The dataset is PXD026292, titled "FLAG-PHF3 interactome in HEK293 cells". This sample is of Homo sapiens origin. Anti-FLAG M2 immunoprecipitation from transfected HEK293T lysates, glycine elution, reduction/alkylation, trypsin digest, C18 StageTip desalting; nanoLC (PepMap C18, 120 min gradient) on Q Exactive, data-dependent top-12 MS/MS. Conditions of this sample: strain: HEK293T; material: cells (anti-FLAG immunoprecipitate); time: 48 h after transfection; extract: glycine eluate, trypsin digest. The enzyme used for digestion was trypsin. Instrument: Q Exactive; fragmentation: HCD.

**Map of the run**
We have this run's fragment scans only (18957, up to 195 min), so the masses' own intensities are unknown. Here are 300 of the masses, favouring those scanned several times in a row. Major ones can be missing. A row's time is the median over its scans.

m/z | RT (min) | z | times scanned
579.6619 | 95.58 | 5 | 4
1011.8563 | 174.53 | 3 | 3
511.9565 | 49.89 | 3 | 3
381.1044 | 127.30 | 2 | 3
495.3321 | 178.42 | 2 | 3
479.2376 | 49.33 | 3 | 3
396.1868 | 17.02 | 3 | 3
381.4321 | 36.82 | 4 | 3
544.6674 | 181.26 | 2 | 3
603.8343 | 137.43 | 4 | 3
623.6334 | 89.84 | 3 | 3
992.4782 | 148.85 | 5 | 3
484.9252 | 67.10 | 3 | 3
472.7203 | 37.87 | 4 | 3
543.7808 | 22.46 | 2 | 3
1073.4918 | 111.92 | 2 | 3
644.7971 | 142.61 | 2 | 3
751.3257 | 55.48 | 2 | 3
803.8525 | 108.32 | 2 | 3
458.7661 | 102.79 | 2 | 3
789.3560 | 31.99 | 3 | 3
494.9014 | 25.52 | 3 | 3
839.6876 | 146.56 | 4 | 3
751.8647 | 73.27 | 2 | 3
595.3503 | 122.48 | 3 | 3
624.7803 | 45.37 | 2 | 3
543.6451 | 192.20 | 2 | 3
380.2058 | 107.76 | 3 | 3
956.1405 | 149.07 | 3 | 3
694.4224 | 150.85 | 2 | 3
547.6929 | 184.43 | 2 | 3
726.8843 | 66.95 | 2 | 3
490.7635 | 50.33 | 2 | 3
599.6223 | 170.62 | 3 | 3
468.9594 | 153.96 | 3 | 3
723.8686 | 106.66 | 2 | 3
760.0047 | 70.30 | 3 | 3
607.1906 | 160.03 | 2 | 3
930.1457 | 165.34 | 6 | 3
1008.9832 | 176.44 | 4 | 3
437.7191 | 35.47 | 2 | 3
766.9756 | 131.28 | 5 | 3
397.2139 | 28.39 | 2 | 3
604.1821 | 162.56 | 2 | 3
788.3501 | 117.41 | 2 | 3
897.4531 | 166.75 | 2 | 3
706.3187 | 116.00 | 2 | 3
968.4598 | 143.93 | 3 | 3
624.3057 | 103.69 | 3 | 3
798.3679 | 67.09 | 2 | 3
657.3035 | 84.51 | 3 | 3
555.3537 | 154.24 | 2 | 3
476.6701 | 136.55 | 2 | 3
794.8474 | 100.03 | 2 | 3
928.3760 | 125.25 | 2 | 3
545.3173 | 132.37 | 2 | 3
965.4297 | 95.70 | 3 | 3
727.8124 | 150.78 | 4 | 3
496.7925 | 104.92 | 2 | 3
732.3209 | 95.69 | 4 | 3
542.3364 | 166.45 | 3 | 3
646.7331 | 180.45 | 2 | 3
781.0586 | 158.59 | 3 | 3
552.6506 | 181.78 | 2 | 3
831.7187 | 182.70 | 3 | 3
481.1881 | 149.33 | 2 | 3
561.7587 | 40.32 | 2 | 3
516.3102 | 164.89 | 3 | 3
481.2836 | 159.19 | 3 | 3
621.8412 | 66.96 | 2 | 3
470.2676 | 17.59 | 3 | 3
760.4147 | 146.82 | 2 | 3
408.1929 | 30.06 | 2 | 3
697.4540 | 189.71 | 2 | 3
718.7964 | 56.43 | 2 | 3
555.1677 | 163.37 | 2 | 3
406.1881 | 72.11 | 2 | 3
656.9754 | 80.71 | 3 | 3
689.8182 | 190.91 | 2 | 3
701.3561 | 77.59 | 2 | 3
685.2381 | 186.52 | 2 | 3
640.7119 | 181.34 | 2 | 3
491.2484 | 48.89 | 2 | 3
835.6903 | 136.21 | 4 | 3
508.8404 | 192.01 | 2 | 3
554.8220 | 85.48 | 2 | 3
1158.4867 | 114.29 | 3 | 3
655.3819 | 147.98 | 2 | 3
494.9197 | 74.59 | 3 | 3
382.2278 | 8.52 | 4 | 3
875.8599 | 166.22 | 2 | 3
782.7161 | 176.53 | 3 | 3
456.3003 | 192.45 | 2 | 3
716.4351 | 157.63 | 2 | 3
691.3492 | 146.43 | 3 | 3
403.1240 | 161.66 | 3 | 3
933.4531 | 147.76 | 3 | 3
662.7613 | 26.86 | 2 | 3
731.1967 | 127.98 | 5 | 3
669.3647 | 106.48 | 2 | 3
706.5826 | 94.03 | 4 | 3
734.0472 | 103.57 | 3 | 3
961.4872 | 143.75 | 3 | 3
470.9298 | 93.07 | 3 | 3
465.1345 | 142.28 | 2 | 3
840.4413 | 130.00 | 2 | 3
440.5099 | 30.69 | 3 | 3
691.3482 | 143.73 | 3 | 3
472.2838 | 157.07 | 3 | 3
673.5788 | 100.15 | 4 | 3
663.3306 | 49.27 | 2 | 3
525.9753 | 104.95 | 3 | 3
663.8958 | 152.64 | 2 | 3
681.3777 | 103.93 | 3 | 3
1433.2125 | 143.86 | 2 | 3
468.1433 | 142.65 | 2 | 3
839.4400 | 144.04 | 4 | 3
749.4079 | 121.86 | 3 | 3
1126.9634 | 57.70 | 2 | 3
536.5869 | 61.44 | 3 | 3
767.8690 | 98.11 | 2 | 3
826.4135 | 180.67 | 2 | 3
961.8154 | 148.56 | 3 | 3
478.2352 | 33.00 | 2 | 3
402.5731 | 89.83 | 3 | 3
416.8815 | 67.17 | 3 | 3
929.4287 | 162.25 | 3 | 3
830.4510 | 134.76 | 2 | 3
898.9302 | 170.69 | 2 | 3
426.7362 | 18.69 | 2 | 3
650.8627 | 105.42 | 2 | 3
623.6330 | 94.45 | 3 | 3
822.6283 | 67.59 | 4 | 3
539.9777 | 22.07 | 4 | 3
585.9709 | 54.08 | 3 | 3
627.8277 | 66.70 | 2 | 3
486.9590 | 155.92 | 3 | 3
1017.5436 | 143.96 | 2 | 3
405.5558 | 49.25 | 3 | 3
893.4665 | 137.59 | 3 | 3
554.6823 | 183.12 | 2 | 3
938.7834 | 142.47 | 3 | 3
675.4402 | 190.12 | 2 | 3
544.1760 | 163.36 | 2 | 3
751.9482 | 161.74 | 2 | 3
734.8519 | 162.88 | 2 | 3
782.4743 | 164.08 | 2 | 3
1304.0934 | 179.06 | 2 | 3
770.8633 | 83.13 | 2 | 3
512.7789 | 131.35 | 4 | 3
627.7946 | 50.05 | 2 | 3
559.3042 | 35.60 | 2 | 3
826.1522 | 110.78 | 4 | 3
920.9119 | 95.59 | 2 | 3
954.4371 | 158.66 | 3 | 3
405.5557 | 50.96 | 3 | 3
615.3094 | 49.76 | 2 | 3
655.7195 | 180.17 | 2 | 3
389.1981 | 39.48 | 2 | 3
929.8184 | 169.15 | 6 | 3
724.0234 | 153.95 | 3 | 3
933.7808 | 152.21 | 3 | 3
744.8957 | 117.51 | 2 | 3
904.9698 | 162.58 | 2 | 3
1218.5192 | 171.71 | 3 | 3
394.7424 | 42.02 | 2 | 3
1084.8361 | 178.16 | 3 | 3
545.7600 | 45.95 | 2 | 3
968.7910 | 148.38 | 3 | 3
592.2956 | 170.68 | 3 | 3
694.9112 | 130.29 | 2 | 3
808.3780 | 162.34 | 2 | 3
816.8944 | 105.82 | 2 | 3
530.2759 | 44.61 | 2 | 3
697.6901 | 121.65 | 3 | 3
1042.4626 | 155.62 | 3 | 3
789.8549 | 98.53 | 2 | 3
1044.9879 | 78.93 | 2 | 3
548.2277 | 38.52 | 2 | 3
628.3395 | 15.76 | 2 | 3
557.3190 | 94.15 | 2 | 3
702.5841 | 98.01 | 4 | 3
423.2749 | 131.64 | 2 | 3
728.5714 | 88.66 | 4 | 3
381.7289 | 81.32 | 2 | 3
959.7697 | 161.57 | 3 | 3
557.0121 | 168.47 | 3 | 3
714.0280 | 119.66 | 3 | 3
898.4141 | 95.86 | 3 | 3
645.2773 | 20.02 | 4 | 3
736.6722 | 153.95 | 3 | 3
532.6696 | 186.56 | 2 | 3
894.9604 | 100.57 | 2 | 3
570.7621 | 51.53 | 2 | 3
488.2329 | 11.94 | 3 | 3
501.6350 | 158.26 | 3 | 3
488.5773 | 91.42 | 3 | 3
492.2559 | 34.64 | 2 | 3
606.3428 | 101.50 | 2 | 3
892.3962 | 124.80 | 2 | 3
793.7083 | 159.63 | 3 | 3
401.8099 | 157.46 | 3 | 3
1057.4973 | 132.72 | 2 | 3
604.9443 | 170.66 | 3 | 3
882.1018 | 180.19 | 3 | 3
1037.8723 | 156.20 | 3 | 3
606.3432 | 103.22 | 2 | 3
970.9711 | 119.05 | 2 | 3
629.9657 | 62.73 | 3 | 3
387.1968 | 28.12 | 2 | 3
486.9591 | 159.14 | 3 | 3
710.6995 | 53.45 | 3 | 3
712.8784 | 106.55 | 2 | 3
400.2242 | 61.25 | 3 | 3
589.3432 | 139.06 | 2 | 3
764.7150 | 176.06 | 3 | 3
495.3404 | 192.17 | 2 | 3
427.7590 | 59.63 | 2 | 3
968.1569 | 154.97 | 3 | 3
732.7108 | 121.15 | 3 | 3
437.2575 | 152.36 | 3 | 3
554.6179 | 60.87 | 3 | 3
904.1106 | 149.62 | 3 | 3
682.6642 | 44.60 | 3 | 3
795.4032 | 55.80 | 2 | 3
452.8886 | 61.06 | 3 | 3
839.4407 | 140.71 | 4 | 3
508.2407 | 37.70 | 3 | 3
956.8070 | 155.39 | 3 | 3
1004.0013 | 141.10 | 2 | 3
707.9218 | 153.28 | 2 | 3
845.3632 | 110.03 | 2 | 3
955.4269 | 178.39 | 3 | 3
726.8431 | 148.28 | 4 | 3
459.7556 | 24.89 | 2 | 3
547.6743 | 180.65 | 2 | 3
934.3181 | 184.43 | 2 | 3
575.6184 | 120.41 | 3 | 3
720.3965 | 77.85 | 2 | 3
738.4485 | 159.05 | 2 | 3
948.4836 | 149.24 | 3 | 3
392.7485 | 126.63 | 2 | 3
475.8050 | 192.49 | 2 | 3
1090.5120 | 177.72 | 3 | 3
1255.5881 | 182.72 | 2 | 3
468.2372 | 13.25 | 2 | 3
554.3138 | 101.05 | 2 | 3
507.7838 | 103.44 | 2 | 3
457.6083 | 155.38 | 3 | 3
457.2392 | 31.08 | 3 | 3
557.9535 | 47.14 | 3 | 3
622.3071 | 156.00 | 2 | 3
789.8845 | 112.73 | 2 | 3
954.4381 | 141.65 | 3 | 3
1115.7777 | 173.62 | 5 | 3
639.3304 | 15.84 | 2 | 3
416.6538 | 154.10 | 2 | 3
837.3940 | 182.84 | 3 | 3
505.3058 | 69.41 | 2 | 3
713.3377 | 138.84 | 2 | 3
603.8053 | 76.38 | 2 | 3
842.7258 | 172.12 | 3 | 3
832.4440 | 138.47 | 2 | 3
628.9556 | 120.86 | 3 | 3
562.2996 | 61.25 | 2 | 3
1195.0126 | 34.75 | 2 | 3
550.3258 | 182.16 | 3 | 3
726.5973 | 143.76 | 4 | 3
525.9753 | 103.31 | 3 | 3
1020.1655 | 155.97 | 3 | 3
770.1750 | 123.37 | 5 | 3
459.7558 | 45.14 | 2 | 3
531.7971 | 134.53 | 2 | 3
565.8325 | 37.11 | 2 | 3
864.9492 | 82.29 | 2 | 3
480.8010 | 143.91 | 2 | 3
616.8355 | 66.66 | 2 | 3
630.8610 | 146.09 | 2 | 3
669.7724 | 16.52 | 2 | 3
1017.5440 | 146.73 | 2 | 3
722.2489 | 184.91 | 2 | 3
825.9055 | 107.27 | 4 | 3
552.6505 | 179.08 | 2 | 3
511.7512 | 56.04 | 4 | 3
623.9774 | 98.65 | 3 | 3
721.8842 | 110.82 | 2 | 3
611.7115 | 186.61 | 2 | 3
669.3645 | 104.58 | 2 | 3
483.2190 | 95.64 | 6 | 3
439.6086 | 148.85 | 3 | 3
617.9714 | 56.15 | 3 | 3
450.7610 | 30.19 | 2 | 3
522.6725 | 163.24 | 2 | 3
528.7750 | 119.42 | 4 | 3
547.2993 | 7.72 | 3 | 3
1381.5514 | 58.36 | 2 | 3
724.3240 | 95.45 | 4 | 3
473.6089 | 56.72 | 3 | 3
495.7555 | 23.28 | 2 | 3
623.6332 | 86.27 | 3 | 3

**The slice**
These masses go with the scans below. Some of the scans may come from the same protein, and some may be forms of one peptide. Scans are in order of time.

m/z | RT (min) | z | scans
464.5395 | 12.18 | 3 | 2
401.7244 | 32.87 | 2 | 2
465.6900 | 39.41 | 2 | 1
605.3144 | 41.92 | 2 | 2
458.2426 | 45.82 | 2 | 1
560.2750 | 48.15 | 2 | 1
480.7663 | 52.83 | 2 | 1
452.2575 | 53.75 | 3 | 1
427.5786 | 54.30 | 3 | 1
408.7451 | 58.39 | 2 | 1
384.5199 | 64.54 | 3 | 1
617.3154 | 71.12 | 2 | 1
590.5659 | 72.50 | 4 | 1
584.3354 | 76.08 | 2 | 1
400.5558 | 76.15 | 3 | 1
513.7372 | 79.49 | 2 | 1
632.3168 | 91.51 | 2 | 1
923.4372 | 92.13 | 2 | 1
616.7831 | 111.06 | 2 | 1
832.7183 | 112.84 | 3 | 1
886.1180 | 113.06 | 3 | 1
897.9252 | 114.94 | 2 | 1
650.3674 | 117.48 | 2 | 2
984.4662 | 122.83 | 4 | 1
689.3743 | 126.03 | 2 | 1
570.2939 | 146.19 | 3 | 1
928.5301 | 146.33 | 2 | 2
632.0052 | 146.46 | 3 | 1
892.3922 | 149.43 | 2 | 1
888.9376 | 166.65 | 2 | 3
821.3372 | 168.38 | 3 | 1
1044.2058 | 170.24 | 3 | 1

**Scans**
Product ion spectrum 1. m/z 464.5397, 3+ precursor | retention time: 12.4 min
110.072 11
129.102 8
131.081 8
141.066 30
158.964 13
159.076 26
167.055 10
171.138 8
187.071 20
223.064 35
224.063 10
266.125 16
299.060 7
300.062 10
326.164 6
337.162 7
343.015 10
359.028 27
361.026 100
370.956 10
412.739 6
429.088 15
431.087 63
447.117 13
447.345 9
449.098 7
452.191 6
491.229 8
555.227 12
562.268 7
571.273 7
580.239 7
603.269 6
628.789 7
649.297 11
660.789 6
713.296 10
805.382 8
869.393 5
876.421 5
Likeliest peptide: ADAGHAGVSANM(+15.99)M(+15.99)K
Confidence: confident, 99%
From: Spindlin-1 (SPIN1, Q9Y657)
Labelled peaks:
| m/z | ion |
|---|---|
| 159.08 | a2 |
| 187.07 | b2 |
| 555.23 | y4 |
| 110.07 | imm(H) |
| 649.30 | y6-CH4SO |
| 713.30 | y6 |
| 491.23 | y4-CH4SO |
| 129.10 | y1-H2O |
| 805.38 | y8-CH4SO |
| 562.27 | y5-CH4SO |
| 571.27 | y12-CH4SO++ |
| 628.79 | y13-CH4SO++ |
| 580.24 | b7 |
| 603.27 | y12++ |
| 660.79 | y13++ |
| 452.19 | b5 |
| 869.39 | y8 |
| 876.42 | y9-CH4SO |

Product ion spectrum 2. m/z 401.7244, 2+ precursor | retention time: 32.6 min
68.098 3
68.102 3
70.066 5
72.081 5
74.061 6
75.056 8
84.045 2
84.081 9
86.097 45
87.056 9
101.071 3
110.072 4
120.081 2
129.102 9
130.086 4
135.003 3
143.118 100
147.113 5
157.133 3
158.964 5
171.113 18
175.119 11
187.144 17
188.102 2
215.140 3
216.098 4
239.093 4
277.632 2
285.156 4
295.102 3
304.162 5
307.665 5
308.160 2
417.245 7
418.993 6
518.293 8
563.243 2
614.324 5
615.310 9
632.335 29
Likeliest peptide: GINTLER
Confidence: confident, 99%
From: Kinesin-like protein KIF11 (KIF11, P52732)
Labelled peaks:
| m/z | ion |
|---|---|
| 143.12 | a2 |
| 86.10 | imm(L/I) |
| 632.34 | y5 |
| 171.11 | b2 |
| 187.14 | int. TL-CO |
| 175.12 | y1 |
| 87.06 | imm(N) |
| 615.31 | y5-NH3 |
| 518.29 | y4 |
| 417.25 | y3 |
| 74.06 | imm(T) |
| 304.16 | y2 |
| 614.32 | y5-H2O |
| 307.67 | y5-H2O++ |
| 216.10 | int. NT |
| 285.16 | b3 |
| 215.14 | int. TL |
| 188.10 | int. NT-CO |
| 308.16 | y5-NH3++ |
| 84.05 | imm(E-H2O) |

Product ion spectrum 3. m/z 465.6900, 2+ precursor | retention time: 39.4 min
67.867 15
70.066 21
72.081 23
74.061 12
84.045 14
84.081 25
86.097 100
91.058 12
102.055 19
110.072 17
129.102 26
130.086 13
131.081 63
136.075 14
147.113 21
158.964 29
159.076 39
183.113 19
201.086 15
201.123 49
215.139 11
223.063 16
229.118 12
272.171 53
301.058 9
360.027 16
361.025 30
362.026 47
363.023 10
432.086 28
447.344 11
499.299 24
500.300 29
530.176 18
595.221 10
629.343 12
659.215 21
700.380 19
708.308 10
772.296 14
Likeliest peptide: SALESM(+15.99)C(+45.99)K
Confidence: confident, 99%
From: General transcription factor II-I (GTF2I, P78347) (or a close relative)
Labelled peaks:
| m/z | ion |
|---|---|
| 86.10 | imm(L/I) |
| 131.08 | a2 |
| 159.08 | b2 |
| 129.10 | y1-H2O |
| 84.08 | imm(K-NH3) |
| 147.11 | y1 |
| 659.22 | y5 |
| 102.06 | imm(E) |
| 530.18 | y4 |
| 84.05 | imm(E-H2O) |
| 772.30 | y6 |
| 130.09 | y1-NH3 |
| 595.22 | y5-CH4SO |
| 708.31 | y6-CH4SO |

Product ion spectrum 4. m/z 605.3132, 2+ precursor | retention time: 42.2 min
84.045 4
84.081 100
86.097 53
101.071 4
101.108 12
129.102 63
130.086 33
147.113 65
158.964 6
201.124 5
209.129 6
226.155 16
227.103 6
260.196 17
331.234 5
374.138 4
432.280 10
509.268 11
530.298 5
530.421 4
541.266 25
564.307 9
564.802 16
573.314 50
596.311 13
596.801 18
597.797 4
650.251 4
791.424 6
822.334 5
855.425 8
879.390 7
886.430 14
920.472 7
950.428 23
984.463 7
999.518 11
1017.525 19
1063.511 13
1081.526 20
Likeliest peptide: KPEM(+15.99)FETAIK
Confidence: confident, 99%
From: General transcription factor II-I (GTF2I, P78347)
Labelled peaks:
| m/z | ion |
|---|---|
| 84.08 | imm(K-NH3) |
| 147.11 | y1 |
| 129.10 | y1-H2O |
| 86.10 | imm(L/I) |
| 573.31 | precursor-CH4SO++ |
| 130.09 | y1-NH3 |
| 541.27 | y9++ |
| 950.43 | b8 |
| 1081.53 | y9 |
| 1017.53 | y9-CH4SO |
| 596.80 | precursor-NH3++ |
| 260.20 | y2 |
| 226.16 | b2 |
| 886.43 | b8-CH4SO |
| 1063.51 | b9 |
| 596.31 | precursor-H2O++ |
| 101.11 | a1 |
| 999.52 | b9-CH4SO |
| 509.27 | y9-CH4SO++ |
| 432.28 | y4 |
| 855.43 | y7 |
| 920.47 | y8-CH4SO |
| 879.39 | b7 |
| 984.46 | y8 |
| 791.42 | y7-CH4SO |
| 227.10 | int. PE |
| 209.13 | b2-NH3 |
| 331.23 | y3 |
| 84.05 | imm(E-H2O) |
| 650.25 | int. PEM(+15.99)FE |
| 374.14 | int. PEM(+15.99) |

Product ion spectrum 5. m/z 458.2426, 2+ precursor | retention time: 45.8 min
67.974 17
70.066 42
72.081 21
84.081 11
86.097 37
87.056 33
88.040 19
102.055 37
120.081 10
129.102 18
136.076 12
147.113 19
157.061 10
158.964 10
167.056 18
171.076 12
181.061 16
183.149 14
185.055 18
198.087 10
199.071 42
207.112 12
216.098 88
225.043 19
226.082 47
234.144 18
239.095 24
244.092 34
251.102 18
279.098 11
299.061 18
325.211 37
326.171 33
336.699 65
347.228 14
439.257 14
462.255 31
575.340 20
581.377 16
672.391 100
Likeliest peptide: NEPIDLSK
Confidence: confident, 99%
From: Transcription factor E2F7 (E2F7, Q96AV8)
Labelled peaks:
| m/z | ion |
|---|---|
| 672.39 | y6 |
| 216.10 | a2 |
| 336.70 | y6++ |
| 226.08 | b2-H2O |
| 70.07 | imm(P) |
| 102.06 | imm(E) |
| 86.10 | imm(L/I) |
| 244.09 | b2 |
| 326.17 | int. PID |
| 87.06 | a1 |
| 462.26 | y4 |
| 575.34 | y5 |
| 147.11 | y1 |
| 88.04 | imm(D) |
| 129.10 | y1-H2O |
| 234.14 | y2 |
| 347.23 | y3 |
| 439.26 | int. PIDL |
| 84.08 | imm(K-NH3) |

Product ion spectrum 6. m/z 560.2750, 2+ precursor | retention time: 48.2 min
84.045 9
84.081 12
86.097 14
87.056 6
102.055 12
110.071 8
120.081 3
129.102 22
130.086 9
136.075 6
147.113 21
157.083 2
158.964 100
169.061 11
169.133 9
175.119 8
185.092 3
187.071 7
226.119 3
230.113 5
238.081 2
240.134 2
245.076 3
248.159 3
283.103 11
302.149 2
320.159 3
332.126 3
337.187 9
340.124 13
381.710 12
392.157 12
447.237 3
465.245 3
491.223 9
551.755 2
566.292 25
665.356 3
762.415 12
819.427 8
Likeliest peptide: EGNGPVTQW(+3.99)K
Confidence: fairly confident, 90%
From: Spindlin-1 (SPIN1, Q9Y657)
Labelled peaks:
| m/z | ion |
|---|---|
| 566.29 | y4 |
| 129.10 | y1-H2O |
| 147.11 | y1 |
| 340.12 | b4-H2O |
| 84.08 | imm(K-NH3) |
| 762.42 | y6 |
| 381.71 | y6++ |
| 102.06 | a1 |
| 169.06 | b2-H2O |
| 283.10 | b3-H2O |
| 337.19 | y2 |
| 84.05 | imm(E-H2O) |
| 130.09 | y1-NH3 |
| 819.43 | y7 |
| 187.07 | b2 |
| 87.06 | imm(N) |
| 320.16 | y2-NH3 |
| 465.25 | y3 |
| 447.24 | y3-H2O |
| 665.36 | y5 |

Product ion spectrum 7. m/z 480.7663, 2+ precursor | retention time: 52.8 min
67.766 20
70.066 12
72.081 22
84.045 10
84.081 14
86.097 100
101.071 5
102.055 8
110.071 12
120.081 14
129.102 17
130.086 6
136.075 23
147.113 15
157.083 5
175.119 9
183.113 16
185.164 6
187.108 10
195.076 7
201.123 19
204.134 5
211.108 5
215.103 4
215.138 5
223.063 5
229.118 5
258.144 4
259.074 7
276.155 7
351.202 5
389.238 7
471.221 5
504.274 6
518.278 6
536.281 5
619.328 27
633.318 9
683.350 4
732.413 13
Likeliest peptide: EVITEIEK
Confidence: confident, 98%
From: Telomere-associated protein RIF1 (RIF1, Q5UIP0) (or a close relative)
Labelled peaks:
| m/z | ion |
|---|---|
| 86.10 | imm(L/I) |
| 619.33 | y5 |
| 72.08 | imm(V) |
| 201.12 | a2 |
| 129.10 | y1-H2O |
| 147.11 | y1 |
| 84.08 | imm(K-NH3) |
| 732.41 | y6 |
| 84.05 | imm(E-H2O) |
| 102.06 | a1 |
| 389.24 | y3 |
| 276.16 | y2 |
| 130.09 | y1-NH3 |
| 518.28 | y4 |
| 215.14 | int. IT |
| 211.11 | b2-H2O |
| 229.12 | b2 |
| 258.14 | y2-H2O |

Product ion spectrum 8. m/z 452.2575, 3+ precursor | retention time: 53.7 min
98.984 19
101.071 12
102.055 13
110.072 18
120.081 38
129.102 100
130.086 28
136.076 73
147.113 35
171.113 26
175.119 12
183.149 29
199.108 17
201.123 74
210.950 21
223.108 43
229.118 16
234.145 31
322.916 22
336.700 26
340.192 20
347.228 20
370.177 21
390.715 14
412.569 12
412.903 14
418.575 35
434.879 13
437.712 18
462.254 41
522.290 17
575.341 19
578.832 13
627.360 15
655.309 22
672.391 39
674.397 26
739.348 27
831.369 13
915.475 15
Relative to scan 5, this peptide measures about 439.28 Da heavier. The peaks in common include that scan's y1, y2, y3, y4, y5, y6 and y6++.
Likeliest peptide: TPIKNEPIDLSK
Confidence: confident, 99%
From: Transcription factor E2F7 (E2F7, Q96AV8)
Labelled peaks:
| m/z | ion |
|---|---|
| 129.10 | y1-H2O |
| 462.25 | y4 |
| 672.39 | y6 |
| 418.58 | y11+++ |
| 147.11 | y1 |
| 234.15 | y2 |
| 130.09 | y1-NH3 |
| 336.70 | y6++ |
| 171.11 | a2 |
| 347.23 | y3 |
| 575.34 | y5 |
| 522.29 | y9++ |
| 199.11 | b2 |
| 915.48 | y8 |
| 627.36 | y11++ |
| 390.72 | b7++ |
| 578.83 | y10++ |
| 102.06 | imm(E) |

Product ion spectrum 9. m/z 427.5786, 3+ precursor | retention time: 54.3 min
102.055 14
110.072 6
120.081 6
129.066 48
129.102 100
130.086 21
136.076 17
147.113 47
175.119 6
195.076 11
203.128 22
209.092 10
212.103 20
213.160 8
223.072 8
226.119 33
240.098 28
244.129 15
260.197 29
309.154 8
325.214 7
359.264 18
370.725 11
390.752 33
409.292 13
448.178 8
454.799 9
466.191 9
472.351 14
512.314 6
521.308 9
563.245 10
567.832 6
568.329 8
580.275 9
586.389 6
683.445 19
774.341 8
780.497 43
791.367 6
Likeliest peptide: EQDKPPNLVLK
Confidence: confident, 99%
From: Peptidyl-prolyl cis-trans isomerase-like 4 (PPIL4, Q8WUA2)
Labelled peaks:
| m/z | ion |
|---|---|
| 129.10 | y1-H2O |
| 147.11 | y1 |
| 780.50 | y7 |
| 390.75 | y7++ |
| 260.20 | y2 |
| 240.10 | b2-H2O |
| 130.09 | y1-NH3 |
| 212.10 | int. PN |
| 683.45 | y6 |
| 359.26 | y3 |
| 244.13 | int. DK |
| 102.06 | a1 |
| 472.35 | y4 |
| 454.80 | y8++ |
| 580.28 | b5-H2O |
| 521.31 | int. PPNLV |
| 213.16 | int. LV |
| 309.15 | int. PPN |
| 586.39 | y5 |
| 791.37 | b7-H2O |
| 512.31 | y9++ |
| 567.83 | y10-NH3++ |

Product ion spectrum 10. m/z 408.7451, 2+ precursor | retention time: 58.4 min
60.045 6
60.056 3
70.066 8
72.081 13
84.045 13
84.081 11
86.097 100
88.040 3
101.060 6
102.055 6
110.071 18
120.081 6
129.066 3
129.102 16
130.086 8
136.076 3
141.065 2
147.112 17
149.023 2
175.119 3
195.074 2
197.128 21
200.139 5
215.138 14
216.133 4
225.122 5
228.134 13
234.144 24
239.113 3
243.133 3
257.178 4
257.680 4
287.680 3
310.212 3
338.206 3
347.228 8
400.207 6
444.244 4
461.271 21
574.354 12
Likeliest peptide: ELINISK
Confidence: confident, 99%
From: DNA-directed RNA polymerase II subunit RPB1 (POLR2A, P24928)
Labelled peaks:
| m/z | ion |
|---|---|
| 86.10 | imm(L/I) |
| 234.14 | y2 |
| 461.27 | y4 |
| 147.11 | y1 |
| 129.10 | y1-H2O |
| 215.14 | a2 |
| 228.13 | int. IN |
| 84.05 | imm(E-H2O) |
| 574.35 | y5 |
| 84.08 | imm(K-NH3) |
| 347.23 | y3 |
| 130.09 | y1-NH3 |
| 60.05 | imm(S) |
| 102.06 | a1 |
| 225.12 | b2-H2O |
| 200.14 | int. IN-CO |
| 216.13 | y2-H2O |
| 444.24 | y4-NH3 |
| 243.13 | b2 |
| 338.21 | b3-H2O |
| 287.68 | y5++ |

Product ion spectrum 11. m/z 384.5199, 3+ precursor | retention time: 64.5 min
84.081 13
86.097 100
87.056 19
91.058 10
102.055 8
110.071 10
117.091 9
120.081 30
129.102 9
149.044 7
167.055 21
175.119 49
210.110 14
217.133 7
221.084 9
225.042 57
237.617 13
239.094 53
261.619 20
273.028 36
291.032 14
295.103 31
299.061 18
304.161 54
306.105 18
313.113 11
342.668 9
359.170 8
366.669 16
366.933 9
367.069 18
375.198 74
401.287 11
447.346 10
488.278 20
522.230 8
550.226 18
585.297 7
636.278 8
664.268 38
Likeliest peptide: C(+45.99)RPFNLAER
Confidence: confident, 99%
From: Kinesin-like protein KIF11 (KIF11, P52732)
Labelled peaks:
| m/z | ion |
|---|---|
| 86.10 | imm(L/I) |
| 375.20 | y3 |
| 304.16 | y2 |
| 175.12 | y1 |
| 664.27 | b5 |
| 120.08 | imm(F) |
| 488.28 | y4 |
| 87.06 | imm(N) |
| 306.11 | b2 |
| 550.23 | b4 |
| 636.28 | a5 |
| 359.17 | int. PFN |
| 102.06 | imm(E) |
| 522.23 | a4 |
| 585.30 | y5-NH3 |

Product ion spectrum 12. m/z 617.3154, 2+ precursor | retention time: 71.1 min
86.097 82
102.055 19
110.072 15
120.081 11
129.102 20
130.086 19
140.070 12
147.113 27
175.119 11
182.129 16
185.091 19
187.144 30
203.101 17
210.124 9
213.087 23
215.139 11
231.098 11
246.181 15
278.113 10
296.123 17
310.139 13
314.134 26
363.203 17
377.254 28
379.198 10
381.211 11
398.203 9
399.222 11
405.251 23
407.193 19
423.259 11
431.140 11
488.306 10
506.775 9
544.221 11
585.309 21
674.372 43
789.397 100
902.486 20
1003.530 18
Likeliest peptide: ETTIDGEELVK
Confidence: confident, 99%
From: Kinesin-like protein KIF11 (KIF11, P52732)
Labelled peaks:
| m/z | ion |
|---|---|
| 789.40 | y7 |
| 86.10 | imm(L/I) |
| 674.37 | y6 |
| 187.14 | int. TI-CO |
| 147.11 | y1 |
| 314.13 | b3-H2O |
| 213.09 | b2-H2O |
| 129.10 | y1-H2O |
| 902.49 | y8 |
| 102.06 | a1 |
| 130.09 | y1-NH3 |
| 1003.53 | y9 |
| 203.10 | a2 |
| 246.18 | y2 |
| 231.10 | b2 |
| 431.14 | int. DGEE |
| 215.14 | int. TI |
| 488.31 | y4 |

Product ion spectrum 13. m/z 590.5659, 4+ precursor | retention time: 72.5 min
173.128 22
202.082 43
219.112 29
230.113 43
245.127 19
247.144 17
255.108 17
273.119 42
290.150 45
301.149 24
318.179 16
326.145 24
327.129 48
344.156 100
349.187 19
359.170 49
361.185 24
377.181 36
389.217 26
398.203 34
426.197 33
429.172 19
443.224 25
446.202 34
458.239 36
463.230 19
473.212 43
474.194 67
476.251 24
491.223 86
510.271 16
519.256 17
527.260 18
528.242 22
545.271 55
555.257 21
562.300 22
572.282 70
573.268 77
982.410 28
Likeliest peptide: SHSVVQQPESPVYVGHPVSVVK
Confidence: tentative, 50%
Other contenders: LFLDHPHRLTGNKVQQYHR (doubtful, 5%)
The evidence is split between these peptides.
From: Transcription factor E2F7 (E2F7, Q96AV8), if the peptide is right
Labelled peaks (best match):
| m/z | ion |
|---|---|
| 173.13 | y3++ |
| 510.27 | b5 |

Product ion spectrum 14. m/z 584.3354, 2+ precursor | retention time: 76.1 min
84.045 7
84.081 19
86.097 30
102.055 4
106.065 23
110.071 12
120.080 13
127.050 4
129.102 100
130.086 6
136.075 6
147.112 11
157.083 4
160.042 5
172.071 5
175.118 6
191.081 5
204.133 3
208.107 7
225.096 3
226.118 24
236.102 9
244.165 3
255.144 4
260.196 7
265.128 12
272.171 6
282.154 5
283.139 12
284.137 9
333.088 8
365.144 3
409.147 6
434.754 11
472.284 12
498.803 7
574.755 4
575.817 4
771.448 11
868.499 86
Likeliest peptide: GNKPWISLPR
Confidence: confident, 99%
From: Small ribosomal subunit protein eS4, X isoform (RPS4X, P62701) (or a close relative)
Labelled peaks:
| m/z | ion |
|---|---|
| 868.50 | y7 |
| 86.10 | imm(L/I) |
| 84.08 | imm(K-NH3) |
| 283.14 | b3-NH3 |
| 472.28 | y4 |
| 771.45 | y6 |
| 434.75 | y7++ |
| 498.80 | y8++ |
| 272.17 | y2 |
| 175.12 | y1 |
| 282.15 | b3-H2O |
| 172.07 | b2 |
| 255.14 | y2-NH3 |
| 575.82 | precursor-NH3++ |

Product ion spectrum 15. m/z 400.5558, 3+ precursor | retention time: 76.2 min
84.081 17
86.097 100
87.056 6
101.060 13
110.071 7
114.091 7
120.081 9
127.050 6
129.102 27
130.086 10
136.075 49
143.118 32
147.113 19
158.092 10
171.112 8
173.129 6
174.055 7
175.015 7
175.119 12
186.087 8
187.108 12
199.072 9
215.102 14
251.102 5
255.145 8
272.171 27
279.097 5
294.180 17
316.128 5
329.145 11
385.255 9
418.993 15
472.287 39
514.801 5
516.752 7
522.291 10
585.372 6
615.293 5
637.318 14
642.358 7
Against scan 14, this peptide measures about 31.99 Da heavier. Recurring here: scan 14's y1, y2 and y4. Shifted by that mass, divided by the ion's charge: that scan's y8++ to 514.80.
Likeliest peptide: GNKPW(+31.99)ISLPR
Confidence: fairly confident, 85%
From: Small ribosomal subunit protein eS4, X isoform (RPS4X, P62701) (or a close relative)
Labelled peaks:
| m/z | ion |
|---|---|
| 86.10 | imm(L/I) |
| 472.29 | y4 |
| 272.17 | y2 |
| 84.08 | imm(K-NH3) |
| 175.12 | y1 |
| 158.09 | y1-NH3 |
| 385.26 | y3 |
| 255.15 | y2-NH3 |
| 585.37 | y5 |
| 87.06 | imm(N) |
| 615.29 | b5 |
| 514.80 | y8++ |

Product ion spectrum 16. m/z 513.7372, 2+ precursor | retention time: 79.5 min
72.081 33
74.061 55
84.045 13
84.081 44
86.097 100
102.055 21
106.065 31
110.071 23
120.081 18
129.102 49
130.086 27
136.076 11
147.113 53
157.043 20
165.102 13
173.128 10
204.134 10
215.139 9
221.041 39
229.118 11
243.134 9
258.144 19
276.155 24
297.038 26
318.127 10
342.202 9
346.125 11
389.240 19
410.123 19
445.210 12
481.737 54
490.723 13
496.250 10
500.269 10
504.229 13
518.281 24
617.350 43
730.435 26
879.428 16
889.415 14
Likeliest peptide: M(+15.99)C(+45.99)LVEIEK
Confidence: confident, 99%
From: NADH-ubiquinone oxidoreductase 75 kDa subunit, mitochondrial (NDUFS1, P28331)
Labelled peaks:
| m/z | ion |
|---|---|
| 86.10 | imm(L/I) |
| 481.74 | precursor-CH4SO++ |
| 147.11 | y1 |
| 129.10 | y1-H2O |
| 84.08 | imm(K-NH3) |
| 617.35 | y5 |
| 72.08 | imm(V) |
| 130.09 | y1-NH3 |
| 297.04 | b2 |
| 730.44 | y6 |
| 276.16 | y2 |
| 518.28 | y4 |
| 102.06 | imm(E) |
| 410.12 | b3 |
| 389.24 | y3 |
| 258.14 | y2-H2O |
| 879.43 | y7 |
| 84.05 | imm(E-H2O) |
| 346.13 | b3-CH4SO |
| 229.12 | int. VE |
| 500.27 | y4-H2O |
| 342.20 | int. LVE |
| 215.14 | int. EI-CO |
| 243.13 | int. EI |

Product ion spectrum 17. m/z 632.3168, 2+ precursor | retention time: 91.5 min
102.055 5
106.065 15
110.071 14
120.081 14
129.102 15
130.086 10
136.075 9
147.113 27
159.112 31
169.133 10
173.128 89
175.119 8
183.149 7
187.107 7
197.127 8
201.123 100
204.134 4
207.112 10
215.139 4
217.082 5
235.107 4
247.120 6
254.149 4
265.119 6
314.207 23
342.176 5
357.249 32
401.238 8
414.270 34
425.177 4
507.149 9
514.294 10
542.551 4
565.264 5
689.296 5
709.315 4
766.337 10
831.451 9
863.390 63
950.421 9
Likeliest peptide: SILSPGGSC(+47.98)GPIK
Confidence: fairly confident, 90%
From: General transcription factor II-I (GTF2I, P78347)
Labelled peaks:
| m/z | ion |
|---|---|
| 201.12 | b2 |
| 173.13 | a2 |
| 863.39 | y9 |
| 414.27 | y4 |
| 357.25 | y3 |
| 147.11 | y1 |
| 314.21 | b3 |
| 129.10 | y1-H2O |
| 130.09 | y1-NH3 |
| 766.34 | y8 |
| 507.15 | int. PGGSC(+47.98)G |
| 950.42 | y10 |
| 401.24 | b4 |
| 565.26 | y5 |
| 709.32 | y7 |

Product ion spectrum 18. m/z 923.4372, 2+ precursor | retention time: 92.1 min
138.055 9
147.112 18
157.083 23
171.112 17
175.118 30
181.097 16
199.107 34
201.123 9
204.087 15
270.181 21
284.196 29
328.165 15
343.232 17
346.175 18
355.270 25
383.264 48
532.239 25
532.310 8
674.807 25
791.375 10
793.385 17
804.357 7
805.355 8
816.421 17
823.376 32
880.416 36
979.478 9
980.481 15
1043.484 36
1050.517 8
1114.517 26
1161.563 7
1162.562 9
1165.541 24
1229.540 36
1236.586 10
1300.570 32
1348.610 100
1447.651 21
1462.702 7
Likeliest peptide: ISPTFADAYSNM(+15.99)GNTLK
Confidence: confident, 99%
From: UDP-N-acetylglucosamine--peptide N-acetylglucosaminyltransferase 110 kDa subunit (OGT, O15294)
Labelled peaks:
| m/z | ion |
|---|---|
| 1229.54 | y11 |
| 1043.48 | y9 |
| 880.42 | y8 |
| 823.38 | y15++ |
| 1300.57 | y12 |
| 1114.52 | y10 |
| 532.24 | int. PTFAD |
| 1165.54 | y11-CH4SO |
| 1447.65 | y13 |
| 270.18 | a3 |
| 346.18 | int. PTF |
| 147.11 | y1 |
| 793.39 | y7 |
| 816.42 | y8-CH4SO |
| 343.23 | y3-H2O |
| 328.17 | int. PTF-H2O |
| 1236.59 | y12-CH4SO |
| 791.38 | y15-CH4SO++ |
| 979.48 | y9-CH4SO |
| 201.12 | b2 |
| 1050.52 | y10-CH4SO |
| 532.31 | y5 |

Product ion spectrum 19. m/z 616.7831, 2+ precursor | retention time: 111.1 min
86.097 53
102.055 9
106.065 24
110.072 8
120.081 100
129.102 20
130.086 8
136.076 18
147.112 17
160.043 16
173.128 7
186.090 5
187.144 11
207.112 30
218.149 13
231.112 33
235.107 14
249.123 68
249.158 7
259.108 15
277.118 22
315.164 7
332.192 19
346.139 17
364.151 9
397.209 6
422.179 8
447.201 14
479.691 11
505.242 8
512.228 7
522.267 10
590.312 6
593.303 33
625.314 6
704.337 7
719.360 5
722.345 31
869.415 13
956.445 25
Likeliest peptide: EFSFEAW(+3.99)NAK
Confidence: fairly confident, 90%
From: General transcription factor II-I (GTF2I, P78347)
Labelled peaks:
| m/z | ion |
|---|---|
| 120.08 | imm(F) |
| 249.12 | a2 |
| 593.30 | y5 |
| 722.35 | y6 |
| 207.11 | int. FS-CO |
| 956.45 | y8 |
| 277.12 | b2 |
| 129.10 | y1-H2O |
| 332.19 | y3 |
| 346.14 | b3-H2O |
| 147.11 | y1 |
| 259.11 | b2-H2O |
| 235.11 | int. FS |
| 447.20 | int. AW(+3.99)NA |
| 869.42 | y7 |
| 218.15 | y2 |
| 522.27 | y4 |
| 102.06 | a1 |
| 364.15 | b3 |
| 130.09 | y1-NH3 |
| 505.24 | y4-NH3 |
| 704.34 | y6-H2O |
| 315.16 | y3-NH3 |

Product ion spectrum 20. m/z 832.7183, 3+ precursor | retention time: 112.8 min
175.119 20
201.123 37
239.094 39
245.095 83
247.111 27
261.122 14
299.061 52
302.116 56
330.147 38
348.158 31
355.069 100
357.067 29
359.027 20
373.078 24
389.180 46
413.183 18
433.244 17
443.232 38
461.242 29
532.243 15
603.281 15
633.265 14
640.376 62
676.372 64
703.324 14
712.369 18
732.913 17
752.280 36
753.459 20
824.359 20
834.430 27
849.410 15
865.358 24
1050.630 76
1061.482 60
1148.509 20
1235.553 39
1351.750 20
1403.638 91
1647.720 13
Likeliest peptide: VM(+15.99)TIPYQPM(+15.99)PASSPVIC(+45.99)AGGQDR
Confidence: confident, 99%
From: Poly(rC)-binding protein 1 (PCBP1, Q15365)
Labelled peaks:
| m/z | ion |
|---|---|
| 1403.64 | y14 |
| 1061.48 | y10 |
| 389.18 | int. PYQ |
| 1235.55 | y12 |
| 443.23 | b4-H2O |
| 330.15 | b3-H2O |
| 752.28 | y7 |
| 348.16 | b3 |
| 461.24 | b4 |
| 247.11 | b2 |
| 865.36 | y8 |
| 175.12 | y1 |
| 824.36 | y16++ |
| 1148.51 | y11 |
| 413.18 | int. PM(+15.99)PA |
| 433.24 | a4 |
| 849.41 | b7 |
| 532.24 | y5 |
| 603.28 | y6 |
| 633.27 | int. PYQPM(+15.99) |
| 1647.72 | y16 |

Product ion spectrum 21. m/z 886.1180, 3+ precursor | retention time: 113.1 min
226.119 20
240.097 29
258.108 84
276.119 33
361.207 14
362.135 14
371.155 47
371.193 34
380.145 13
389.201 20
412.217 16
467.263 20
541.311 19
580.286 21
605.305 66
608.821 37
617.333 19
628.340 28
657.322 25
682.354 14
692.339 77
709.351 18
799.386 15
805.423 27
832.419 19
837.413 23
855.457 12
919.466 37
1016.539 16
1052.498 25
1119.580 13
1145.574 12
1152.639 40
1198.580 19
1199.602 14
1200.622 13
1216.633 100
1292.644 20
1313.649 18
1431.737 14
Likeliest peptide: SSTLPSADPQLQSQPSLNLSPVM(+15.99)SR
Confidence: fairly confident, 90%
From: Transcription factor E2F7 (E2F7, Q96AV8)
Labelled peaks:
| m/z | ion |
|---|---|
| 1216.63 | y11 |
| 258.11 | b3-H2O |
| 692.34 | y6 |
| 605.31 | y5 |
| 371.16 | int. PSAD |
| 1152.64 | y11-CH4SO |
| 919.47 | y8 |
| 608.82 | y11++ |
| 371.19 | b4-H2O |
| 276.12 | b3 |
| 628.34 | y6-CH4SO |
| 805.42 | y7 |
| 226.12 | int. PQ |
| 467.26 | int. PQLQ |
| 389.20 | b4 |
| 541.31 | y5-CH4SO |
| 412.22 | int. PSLN |
| 361.21 | a4 |
| 682.35 | int. PQLQSQ |
| 1431.74 | y13 |
| 1199.60 | y11-NH3 |
| 1119.58 | y10 |

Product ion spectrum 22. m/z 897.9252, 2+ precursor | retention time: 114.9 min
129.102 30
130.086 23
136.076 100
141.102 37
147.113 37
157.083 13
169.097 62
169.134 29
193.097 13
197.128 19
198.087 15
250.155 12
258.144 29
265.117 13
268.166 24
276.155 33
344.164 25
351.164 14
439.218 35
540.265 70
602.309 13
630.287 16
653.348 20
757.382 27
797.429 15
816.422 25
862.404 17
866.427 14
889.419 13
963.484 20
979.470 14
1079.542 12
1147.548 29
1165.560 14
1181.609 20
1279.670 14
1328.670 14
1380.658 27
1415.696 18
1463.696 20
Likeliest peptide: APVM(+15.99)NTW(+15.99)FYITYEK
Confidence: leaning, 75%
From: Spindlin-1 (SPIN1, Q9Y657) (or a close relative), if the peptide is right
Labelled peaks:
| m/z | ion |
|---|---|
| 136.08 | imm(Y) |
| 540.27 | y4 |
| 169.10 | b2 |
| 147.11 | y1 |
| 141.10 | a2 |
| 439.22 | y3 |
| 276.16 | y2 |
| 129.10 | y1-H2O |
| 1147.55 | y8-H2O |
| 169.13 | int. PV-CO |
| 258.14 | y2-H2O |
| 1380.66 | y10 |
| 344.16 | int. PVM(+15.99) |
| 268.17 | b3 |
| 130.09 | y1-NH3 |
| 653.35 | y5 |
| 963.48 | y7 |
| 197.13 | int. PV |
| 862.40 | y13++ |
| 630.29 | b6 |
| 1165.56 | y8 |
| 265.12 | int. TY |
| 250.16 | b3-H2O |

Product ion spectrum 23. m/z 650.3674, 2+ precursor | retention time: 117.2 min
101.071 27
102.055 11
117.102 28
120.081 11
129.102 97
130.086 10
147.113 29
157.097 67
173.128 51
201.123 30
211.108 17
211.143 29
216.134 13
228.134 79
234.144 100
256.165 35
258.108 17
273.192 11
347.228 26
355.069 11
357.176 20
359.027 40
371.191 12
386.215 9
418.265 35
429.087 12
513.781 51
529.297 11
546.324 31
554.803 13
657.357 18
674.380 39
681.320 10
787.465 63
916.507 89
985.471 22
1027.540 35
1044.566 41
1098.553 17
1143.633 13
Likeliest peptide: GVVQELQQAISK
Confidence: confident, 99%
From: Elongation factor 1-delta (EEF1D, P29692)
Labelled peaks:
| m/z | ion |
|---|---|
| 234.14 | y2 |
| 129.10 | a2 |
| 916.51 | y8 |
| 228.13 | int. VQ |
| 157.10 | b2 |
| 787.47 | y7 |
| 513.78 | y9-H2O++ |
| 173.13 | int. IS-CO |
| 1044.57 | y9 |
| 674.38 | y6 |
| 256.17 | b3 |
| 418.27 | y4 |
| 1027.54 | y9-NH3 |
| 546.32 | y5 |
| 201.12 | int. IS |
| 147.11 | y1 |
| 101.07 | imm(Q) |
| 347.23 | y3 |
| 357.18 | int. VQE |
| 657.36 | y6-NH3 |
| 258.11 | int. QE |
| 216.13 | y2-H2O |
| 1143.63 | y10 |
| 371.19 | int. QEL |
| 102.06 | imm(E) |
| 529.30 | y5-NH3 |
| 130.09 | y1-NH3 |

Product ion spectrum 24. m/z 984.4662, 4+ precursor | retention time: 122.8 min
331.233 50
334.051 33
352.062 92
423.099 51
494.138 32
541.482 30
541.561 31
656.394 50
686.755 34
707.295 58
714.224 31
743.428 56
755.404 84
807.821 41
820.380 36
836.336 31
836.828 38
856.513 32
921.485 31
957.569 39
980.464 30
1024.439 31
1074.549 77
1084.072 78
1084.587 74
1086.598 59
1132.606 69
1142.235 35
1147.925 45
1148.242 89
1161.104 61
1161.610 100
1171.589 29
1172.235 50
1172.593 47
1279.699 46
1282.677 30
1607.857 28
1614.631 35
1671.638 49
Likeliest peptide: C(+45.99)SDAAGYPHATHDLEGPPLDAYSIQGQHTISPLDLAK
Confidence: fairly confident, 90%
From: Poly(rC)-binding protein 1 (PCBP1, Q15365)
Labelled peaks:
| m/z | ion |
|---|---|
| 1161.61 | y22++ isotope |
| 352.06 | b3 |
| 755.40 | y21+++ |
| 1084.07 | y20++ |
| 1074.55 | y30+++ |
| 1132.61 | y21++ |
| 1161.10 | y22++ |
| 743.43 | y7 |
| 423.10 | b4 |
| 656.39 | y6 |
| 331.23 | y3 |
| 1671.64 | b16 |
| 1279.70 | y12 |
| 1147.93 | y32+++ |
| 807.82 | b15++ |
| 957.57 | y9 |
| 1614.63 | b15 |
| 686.76 | b13++ |
| 334.05 | b3-H2O |
| 494.14 | b5 |
| 856.51 | y8 |
| 714.22 | b7 |
| 921.49 | y17++ |
| 836.34 | b16++ |
| 1171.59 | y33+++ |
| 1607.86 | y15 |

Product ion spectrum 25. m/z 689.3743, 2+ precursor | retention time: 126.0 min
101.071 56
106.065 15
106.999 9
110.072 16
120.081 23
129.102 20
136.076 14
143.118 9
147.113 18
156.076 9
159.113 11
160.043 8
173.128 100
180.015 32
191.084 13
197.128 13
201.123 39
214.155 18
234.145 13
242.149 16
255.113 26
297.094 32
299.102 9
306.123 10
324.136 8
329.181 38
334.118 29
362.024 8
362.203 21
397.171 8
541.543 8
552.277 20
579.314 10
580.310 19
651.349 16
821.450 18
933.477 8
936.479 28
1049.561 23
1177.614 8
Likeliest peptide: SIQLDGLVW(+3.99)GASK
Confidence: fairly confident, 90%
From: Elongation factor 1-delta (EEF1D, P29692)
Labelled peaks:
| m/z | ion |
|---|---|
| 173.13 | a2 |
| 101.07 | imm(Q) |
| 201.12 | b2 |
| 329.18 | b3 |
| 936.48 | y9 |
| 1049.56 | y10 |
| 362.20 | y4 |
| 129.10 | y1-H2O |
| 552.28 | y5 |
| 580.31 | y11-H2O++ |
| 821.45 | y8 |
| 214.16 | int. IQ-CO |
| 147.11 | y1 |
| 651.35 | y6 |
| 242.15 | int. IQ |
| 234.15 | y2 |
| 1177.61 | y11 |

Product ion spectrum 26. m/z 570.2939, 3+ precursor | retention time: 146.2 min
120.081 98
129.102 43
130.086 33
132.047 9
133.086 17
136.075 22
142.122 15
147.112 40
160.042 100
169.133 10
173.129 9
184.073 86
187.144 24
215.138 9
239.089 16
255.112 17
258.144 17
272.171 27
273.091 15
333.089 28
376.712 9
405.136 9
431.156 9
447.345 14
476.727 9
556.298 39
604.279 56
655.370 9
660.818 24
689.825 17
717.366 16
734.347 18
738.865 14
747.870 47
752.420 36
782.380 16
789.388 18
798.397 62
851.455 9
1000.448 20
Likeliest peptide: LTVQEEQIVELIEK with a calcium ion in place of two protons (+37.947 Da); the site is not settled
Confidence: tentative, 40%
Other contenders: TLQVKIVDDEEYEK (doubtful, 10%)
The evidence is split between these peptides.
From: Kinesin-like protein KIF11 (KIF11, P52732), if the peptide is right
Labelled peaks (best match):
| m/z | ion |
|---|---|
| 798.40 | y13++ |
| 747.87 | y12++ |
| 129.10 | y1-H2O |
| 147.11 | y1 |
| 130.09 | y1-NH3 |
| 187.14 | a2 |
| 789.39 | y13-H2O++ |
| 258.14 | y2-H2O |
| 689.83 | y11-NH3++ |
| 738.87 | y12-H2O++ |
| 215.14 | b2 |

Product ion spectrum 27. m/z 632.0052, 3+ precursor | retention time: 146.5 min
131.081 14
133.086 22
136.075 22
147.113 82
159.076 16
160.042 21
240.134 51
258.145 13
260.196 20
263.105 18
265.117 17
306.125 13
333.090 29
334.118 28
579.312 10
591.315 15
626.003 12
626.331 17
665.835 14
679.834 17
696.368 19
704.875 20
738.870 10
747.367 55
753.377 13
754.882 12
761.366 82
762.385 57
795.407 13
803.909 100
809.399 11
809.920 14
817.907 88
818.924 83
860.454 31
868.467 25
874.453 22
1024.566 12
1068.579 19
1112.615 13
Likeliest peptide: no confident match

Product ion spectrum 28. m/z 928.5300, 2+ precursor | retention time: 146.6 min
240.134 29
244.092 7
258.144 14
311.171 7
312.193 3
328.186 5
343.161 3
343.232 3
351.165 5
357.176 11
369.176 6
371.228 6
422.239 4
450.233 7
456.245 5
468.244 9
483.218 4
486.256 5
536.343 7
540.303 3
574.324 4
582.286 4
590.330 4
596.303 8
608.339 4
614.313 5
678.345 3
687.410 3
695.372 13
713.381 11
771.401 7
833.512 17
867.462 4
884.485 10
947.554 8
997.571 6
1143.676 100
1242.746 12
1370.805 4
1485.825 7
Likeliest peptide: GTVLDQVPVNPSLYLIK
Confidence: confident, 99%
From: Spindlin-1 (SPIN1, Q9Y657) (or a close relative)
Labelled peaks:
| m/z | ion |
|---|---|
| 1143.68 | y10 |
| 240.13 | b3-H2O |
| 833.51 | y7 |
| 258.14 | b3 |
| 695.37 | b7-H2O |
| 1242.75 | y11 |
| 357.18 | int. LDQ |
| 713.38 | b7 |
| 468.24 | b5-H2O |
| 596.30 | b6-H2O |
| 947.55 | y8 |
| 244.09 | int. DQ |
| 536.34 | y4 |
| 1485.83 | y13 |
| 311.17 | int. PVN |
| 371.23 | b4 |
| 614.31 | b6 |
| 456.25 | int. VLDQ |
| 486.26 | b5 |
| 328.19 | int. VLD |
| 574.32 | int. PSLYL |
| 1370.81 | y12 |
| 608.34 | int. PVNPSL |
| 687.41 | int. PSLYLI |
| 343.16 | int. DQV |
| 343.23 | a4 |

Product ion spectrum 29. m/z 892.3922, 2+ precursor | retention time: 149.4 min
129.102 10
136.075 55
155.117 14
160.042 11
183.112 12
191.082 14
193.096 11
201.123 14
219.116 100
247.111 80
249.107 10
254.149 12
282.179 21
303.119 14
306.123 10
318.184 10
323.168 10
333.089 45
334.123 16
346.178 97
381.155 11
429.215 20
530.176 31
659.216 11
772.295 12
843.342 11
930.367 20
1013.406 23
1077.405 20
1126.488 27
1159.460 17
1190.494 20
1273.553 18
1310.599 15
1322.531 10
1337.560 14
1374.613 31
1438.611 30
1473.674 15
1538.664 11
Likeliest peptide: M(+15.99)VVTFLM(+31.99)SALESMC(+45.99)K
Confidence: doubtful, 20%
Other contenders: M(+15.99)VVTFLMSALESM(+31.99)C(+45.99)K (doubtful, 15%)
Localization is not certain.
From: General transcription factor II-I (GTF2I, P78347), if the peptide is right
Labelled peaks (best match):
| m/z | ion |
|---|---|
| 219.12 | a2 |
| 346.18 | b3 |
| 247.11 | b2 |
| 1438.61 | y12 |
| 282.18 | b3-CH4SO |
| 429.22 | b4-H2O |
| 1077.41 | y9 |
| 1190.49 | y10 |
| 201.12 | int. VT |
| 1337.56 | y11 |
| 183.11 | b2-CH4SO |
| 318.18 | a3 |
| 129.10 | y1-H2O |

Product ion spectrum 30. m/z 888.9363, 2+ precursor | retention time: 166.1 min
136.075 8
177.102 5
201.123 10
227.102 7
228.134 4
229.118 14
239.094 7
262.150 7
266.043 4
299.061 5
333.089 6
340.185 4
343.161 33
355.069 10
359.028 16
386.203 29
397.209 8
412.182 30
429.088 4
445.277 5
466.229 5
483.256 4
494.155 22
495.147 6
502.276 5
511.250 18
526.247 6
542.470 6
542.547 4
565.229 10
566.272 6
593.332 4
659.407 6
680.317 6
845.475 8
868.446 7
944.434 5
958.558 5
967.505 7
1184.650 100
Likeliest peptide: not identified

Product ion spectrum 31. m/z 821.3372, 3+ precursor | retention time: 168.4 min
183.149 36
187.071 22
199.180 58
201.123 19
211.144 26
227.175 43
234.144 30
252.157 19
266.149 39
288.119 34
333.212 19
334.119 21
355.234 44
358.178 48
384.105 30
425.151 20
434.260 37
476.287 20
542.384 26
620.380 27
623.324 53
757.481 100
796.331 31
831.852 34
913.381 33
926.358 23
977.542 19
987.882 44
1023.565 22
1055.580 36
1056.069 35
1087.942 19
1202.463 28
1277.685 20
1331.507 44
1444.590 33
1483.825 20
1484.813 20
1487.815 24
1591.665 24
Likeliest peptide: TGESLC(+45.99)YAFIEFEKEEDC(+45.99)EK
Confidence: confident, 99%
From: Peptidyl-prolyl cis-trans isomerase-like 4 (PPIL4, Q8WUA2)
Labelled peaks:
| m/z | ion |
|---|---|
| 1331.51 | y10 |
| 987.88 | y15++ |
| 288.12 | b3 |
| 831.85 | y13++ |
| 1444.59 | y11 |
| 913.38 | y14++ |
| 796.33 | y12++ |
| 384.11 | int. C(+45.99)YA |
| 1202.46 | y9 |
| 1591.67 | y12 |
| 926.36 | y7 |
| 425.15 | y3 |
| 1087.94 | y17++ |

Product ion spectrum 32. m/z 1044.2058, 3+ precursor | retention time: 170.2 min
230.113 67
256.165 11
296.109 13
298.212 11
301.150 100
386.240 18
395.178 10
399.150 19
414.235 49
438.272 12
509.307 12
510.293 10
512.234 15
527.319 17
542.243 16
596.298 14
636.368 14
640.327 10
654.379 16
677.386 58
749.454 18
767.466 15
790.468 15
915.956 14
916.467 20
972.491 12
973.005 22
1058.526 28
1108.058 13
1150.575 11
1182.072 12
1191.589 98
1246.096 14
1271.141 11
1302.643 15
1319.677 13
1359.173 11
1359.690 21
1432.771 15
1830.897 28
Likeliest peptide: TQAILLEM(+15.99)VGDLPDADIKPPENVLFVC(+45.99)K
Confidence: confident, 99%
From: Peptidyl-prolyl cis-trans isomerase-like 4 (PPIL4, Q8WUA2)
Labelled peaks:
| m/z | ion |
|---|---|
| 301.15 | b3 |
| 1191.59 | y10 |
| 230.11 | b2 |
| 414.24 | b4 |
| 1830.90 | y16 |
| 1058.53 | y19++ |
| 1359.69 | b25-H2O++ |
| 916.47 | b8 |
| 399.15 | int. PDAD |
| 386.24 | a4 |
| 527.32 | b5 |
| 542.24 | y4 |
| 512.23 | int. PDADI |
| 1432.77 | y12 |
| 1302.64 | y23++ |
| 915.96 | y16++ |
| 1246.10 | y22++ |
| 596.30 | y10++ |
| 1319.68 | y11 |
| 296.11 | y2 |
| 1108.06 | y20++ |
| 972.49 | y17++ |
| 509.31 | b5-H2O |
| 298.21 | int. AIL |
| 1359.17 | y24++ |
| 510.29 | b5-NH3 |
| 395.18 | y3 |
| 640.33 | int. PDADIK |

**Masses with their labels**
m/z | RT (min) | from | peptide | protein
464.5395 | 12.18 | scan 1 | ADAGHAGVSANM(+15.99)M(+15.99)K | SPIN1
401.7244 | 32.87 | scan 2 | GINTLER | KIF11
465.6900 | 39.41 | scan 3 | SALESM(+15.99)C(+45.99)K | GTF2I (or a close relative)
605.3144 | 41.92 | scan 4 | KPEM(+15.99)FETAIK | GTF2I
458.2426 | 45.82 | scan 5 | NEPIDLSK | E2F7
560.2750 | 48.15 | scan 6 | EGNGPVTQW(+3.99)K | SPIN1
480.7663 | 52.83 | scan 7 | EVITEIEK | RIF1 (or a close relative)
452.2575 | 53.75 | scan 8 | TPIKNEPIDLSK | E2F7
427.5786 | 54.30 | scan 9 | EQDKPPNLVLK | PPIL4
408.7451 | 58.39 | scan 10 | ELINISK | POLR2A
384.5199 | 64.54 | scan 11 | C(+45.99)RPFNLAER | KIF11
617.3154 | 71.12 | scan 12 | ETTIDGEELVK | KIF11
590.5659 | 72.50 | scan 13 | SHSVVQQPESPVYVGHPVSVVK (only a guess) | E2F7, if the peptide is right
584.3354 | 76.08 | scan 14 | GNKPWISLPR | RPS4X (or a close relative)
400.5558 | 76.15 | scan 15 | GNKPW(+31.99)ISLPR | RPS4X (or a close relative)
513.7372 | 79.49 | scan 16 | M(+15.99)C(+45.99)LVEIEK | NDUFS1
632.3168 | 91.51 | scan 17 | SILSPGGSC(+47.98)GPIK | GTF2I
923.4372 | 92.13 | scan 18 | ISPTFADAYSNM(+15.99)GNTLK | OGT
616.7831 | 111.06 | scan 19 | EFSFEAW(+3.99)NAK | GTF2I
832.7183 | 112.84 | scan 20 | VM(+15.99)TIPYQPM(+15.99)PASSPVIC(+45.99)AGGQDR | PCBP1
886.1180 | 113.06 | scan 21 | SSTLPSADPQLQSQPSLNLSPVM(+15.99)SR | E2F7
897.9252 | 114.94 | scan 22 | APVM(+15.99)NTW(+15.99)FYITYEK (uncertain) | SPIN1 (or a close relative), if the peptide is right
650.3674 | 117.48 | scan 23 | GVVQELQQAISK | EEF1D
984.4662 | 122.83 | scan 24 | C(+45.99)SDAAGYPHATHDLEGPPLDAYSIQGQHTISPLDLAK | PCBP1
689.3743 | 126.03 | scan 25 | SIQLDGLVW(+3.99)GASK | EEF1D
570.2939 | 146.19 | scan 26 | LTVQEEQIVELIEK + a calcium ion in place of two protons (+37.947 Da) (site open) (only a guess) | KIF11, if the peptide is right
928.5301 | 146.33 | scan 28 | GTVLDQVPVNPSLYLIK | SPIN1 (or a close relative)
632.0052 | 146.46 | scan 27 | unknown | -
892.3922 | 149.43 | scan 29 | M(+15.99)VVTFLM(+31.99)SALESMC(+45.99)K (only a guess) | GTF2I, if the peptide is right
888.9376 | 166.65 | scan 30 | unknown | -
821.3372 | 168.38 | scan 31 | TGESLC(+45.99)YAFIEFEKEEDC(+45.99)EK | PPIL4
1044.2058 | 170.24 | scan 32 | TQAILLEM(+15.99)VGDLPDADIKPPENVLFVC(+45.99)K | PPIL4

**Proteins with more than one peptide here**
- Scans 1, 6 and 28: 3 peptides of Spindlin-1 (SPIN1, Q9Y657). These scans cover residues 15-28 and 64-90 of its 262 residues. 1 of the peptides could also come from a close relative. Scan 22 may belong here too.
- Scans 2, 11 and 12: 3 peptides of Kinesin-like protein KIF11 (KIF11, P52732). These scans cover residues 25-33, 247-257 and 1026-1032 of its 1056 residues. Scan 26 may belong here too.
- Scans 3, 4, 17 and 19: 4 peptides of General transcription factor II-I (GTF2I, P78347). These scans cover residues 28-35, 207-219, 720-729 and 807-816 of its 998 residues. 1 of the peptides could also come from a close relative. Scan 29 may belong here too.
- Scans 5, 8 and 21: 3 peptides of Transcription factor E2F7 (E2F7, Q96AV8). These scans cover residues 45-56 and 806-830 of its 911 residues. Scan 13 may belong here too.
- Scans 9, 31 and 32: 3 peptides of Peptidyl-prolyl cis-trans isomerase-like 4 (PPIL4, Q8WUA2). These scans cover residues 219-246, 277-296 and 342-352 of its 492 residues.
- Scans 20 and 24: 2 peptides of Poly(rC)-binding protein 1 (PCBP1, Q15365). These scans cover residues 178-237 of its 356 residues.
- Scans 23 and 25: 2 peptides of Elongation factor 1-delta (EEF1D, P29692). These scans cover residues 96-107 and 220-232 of its 281 residues.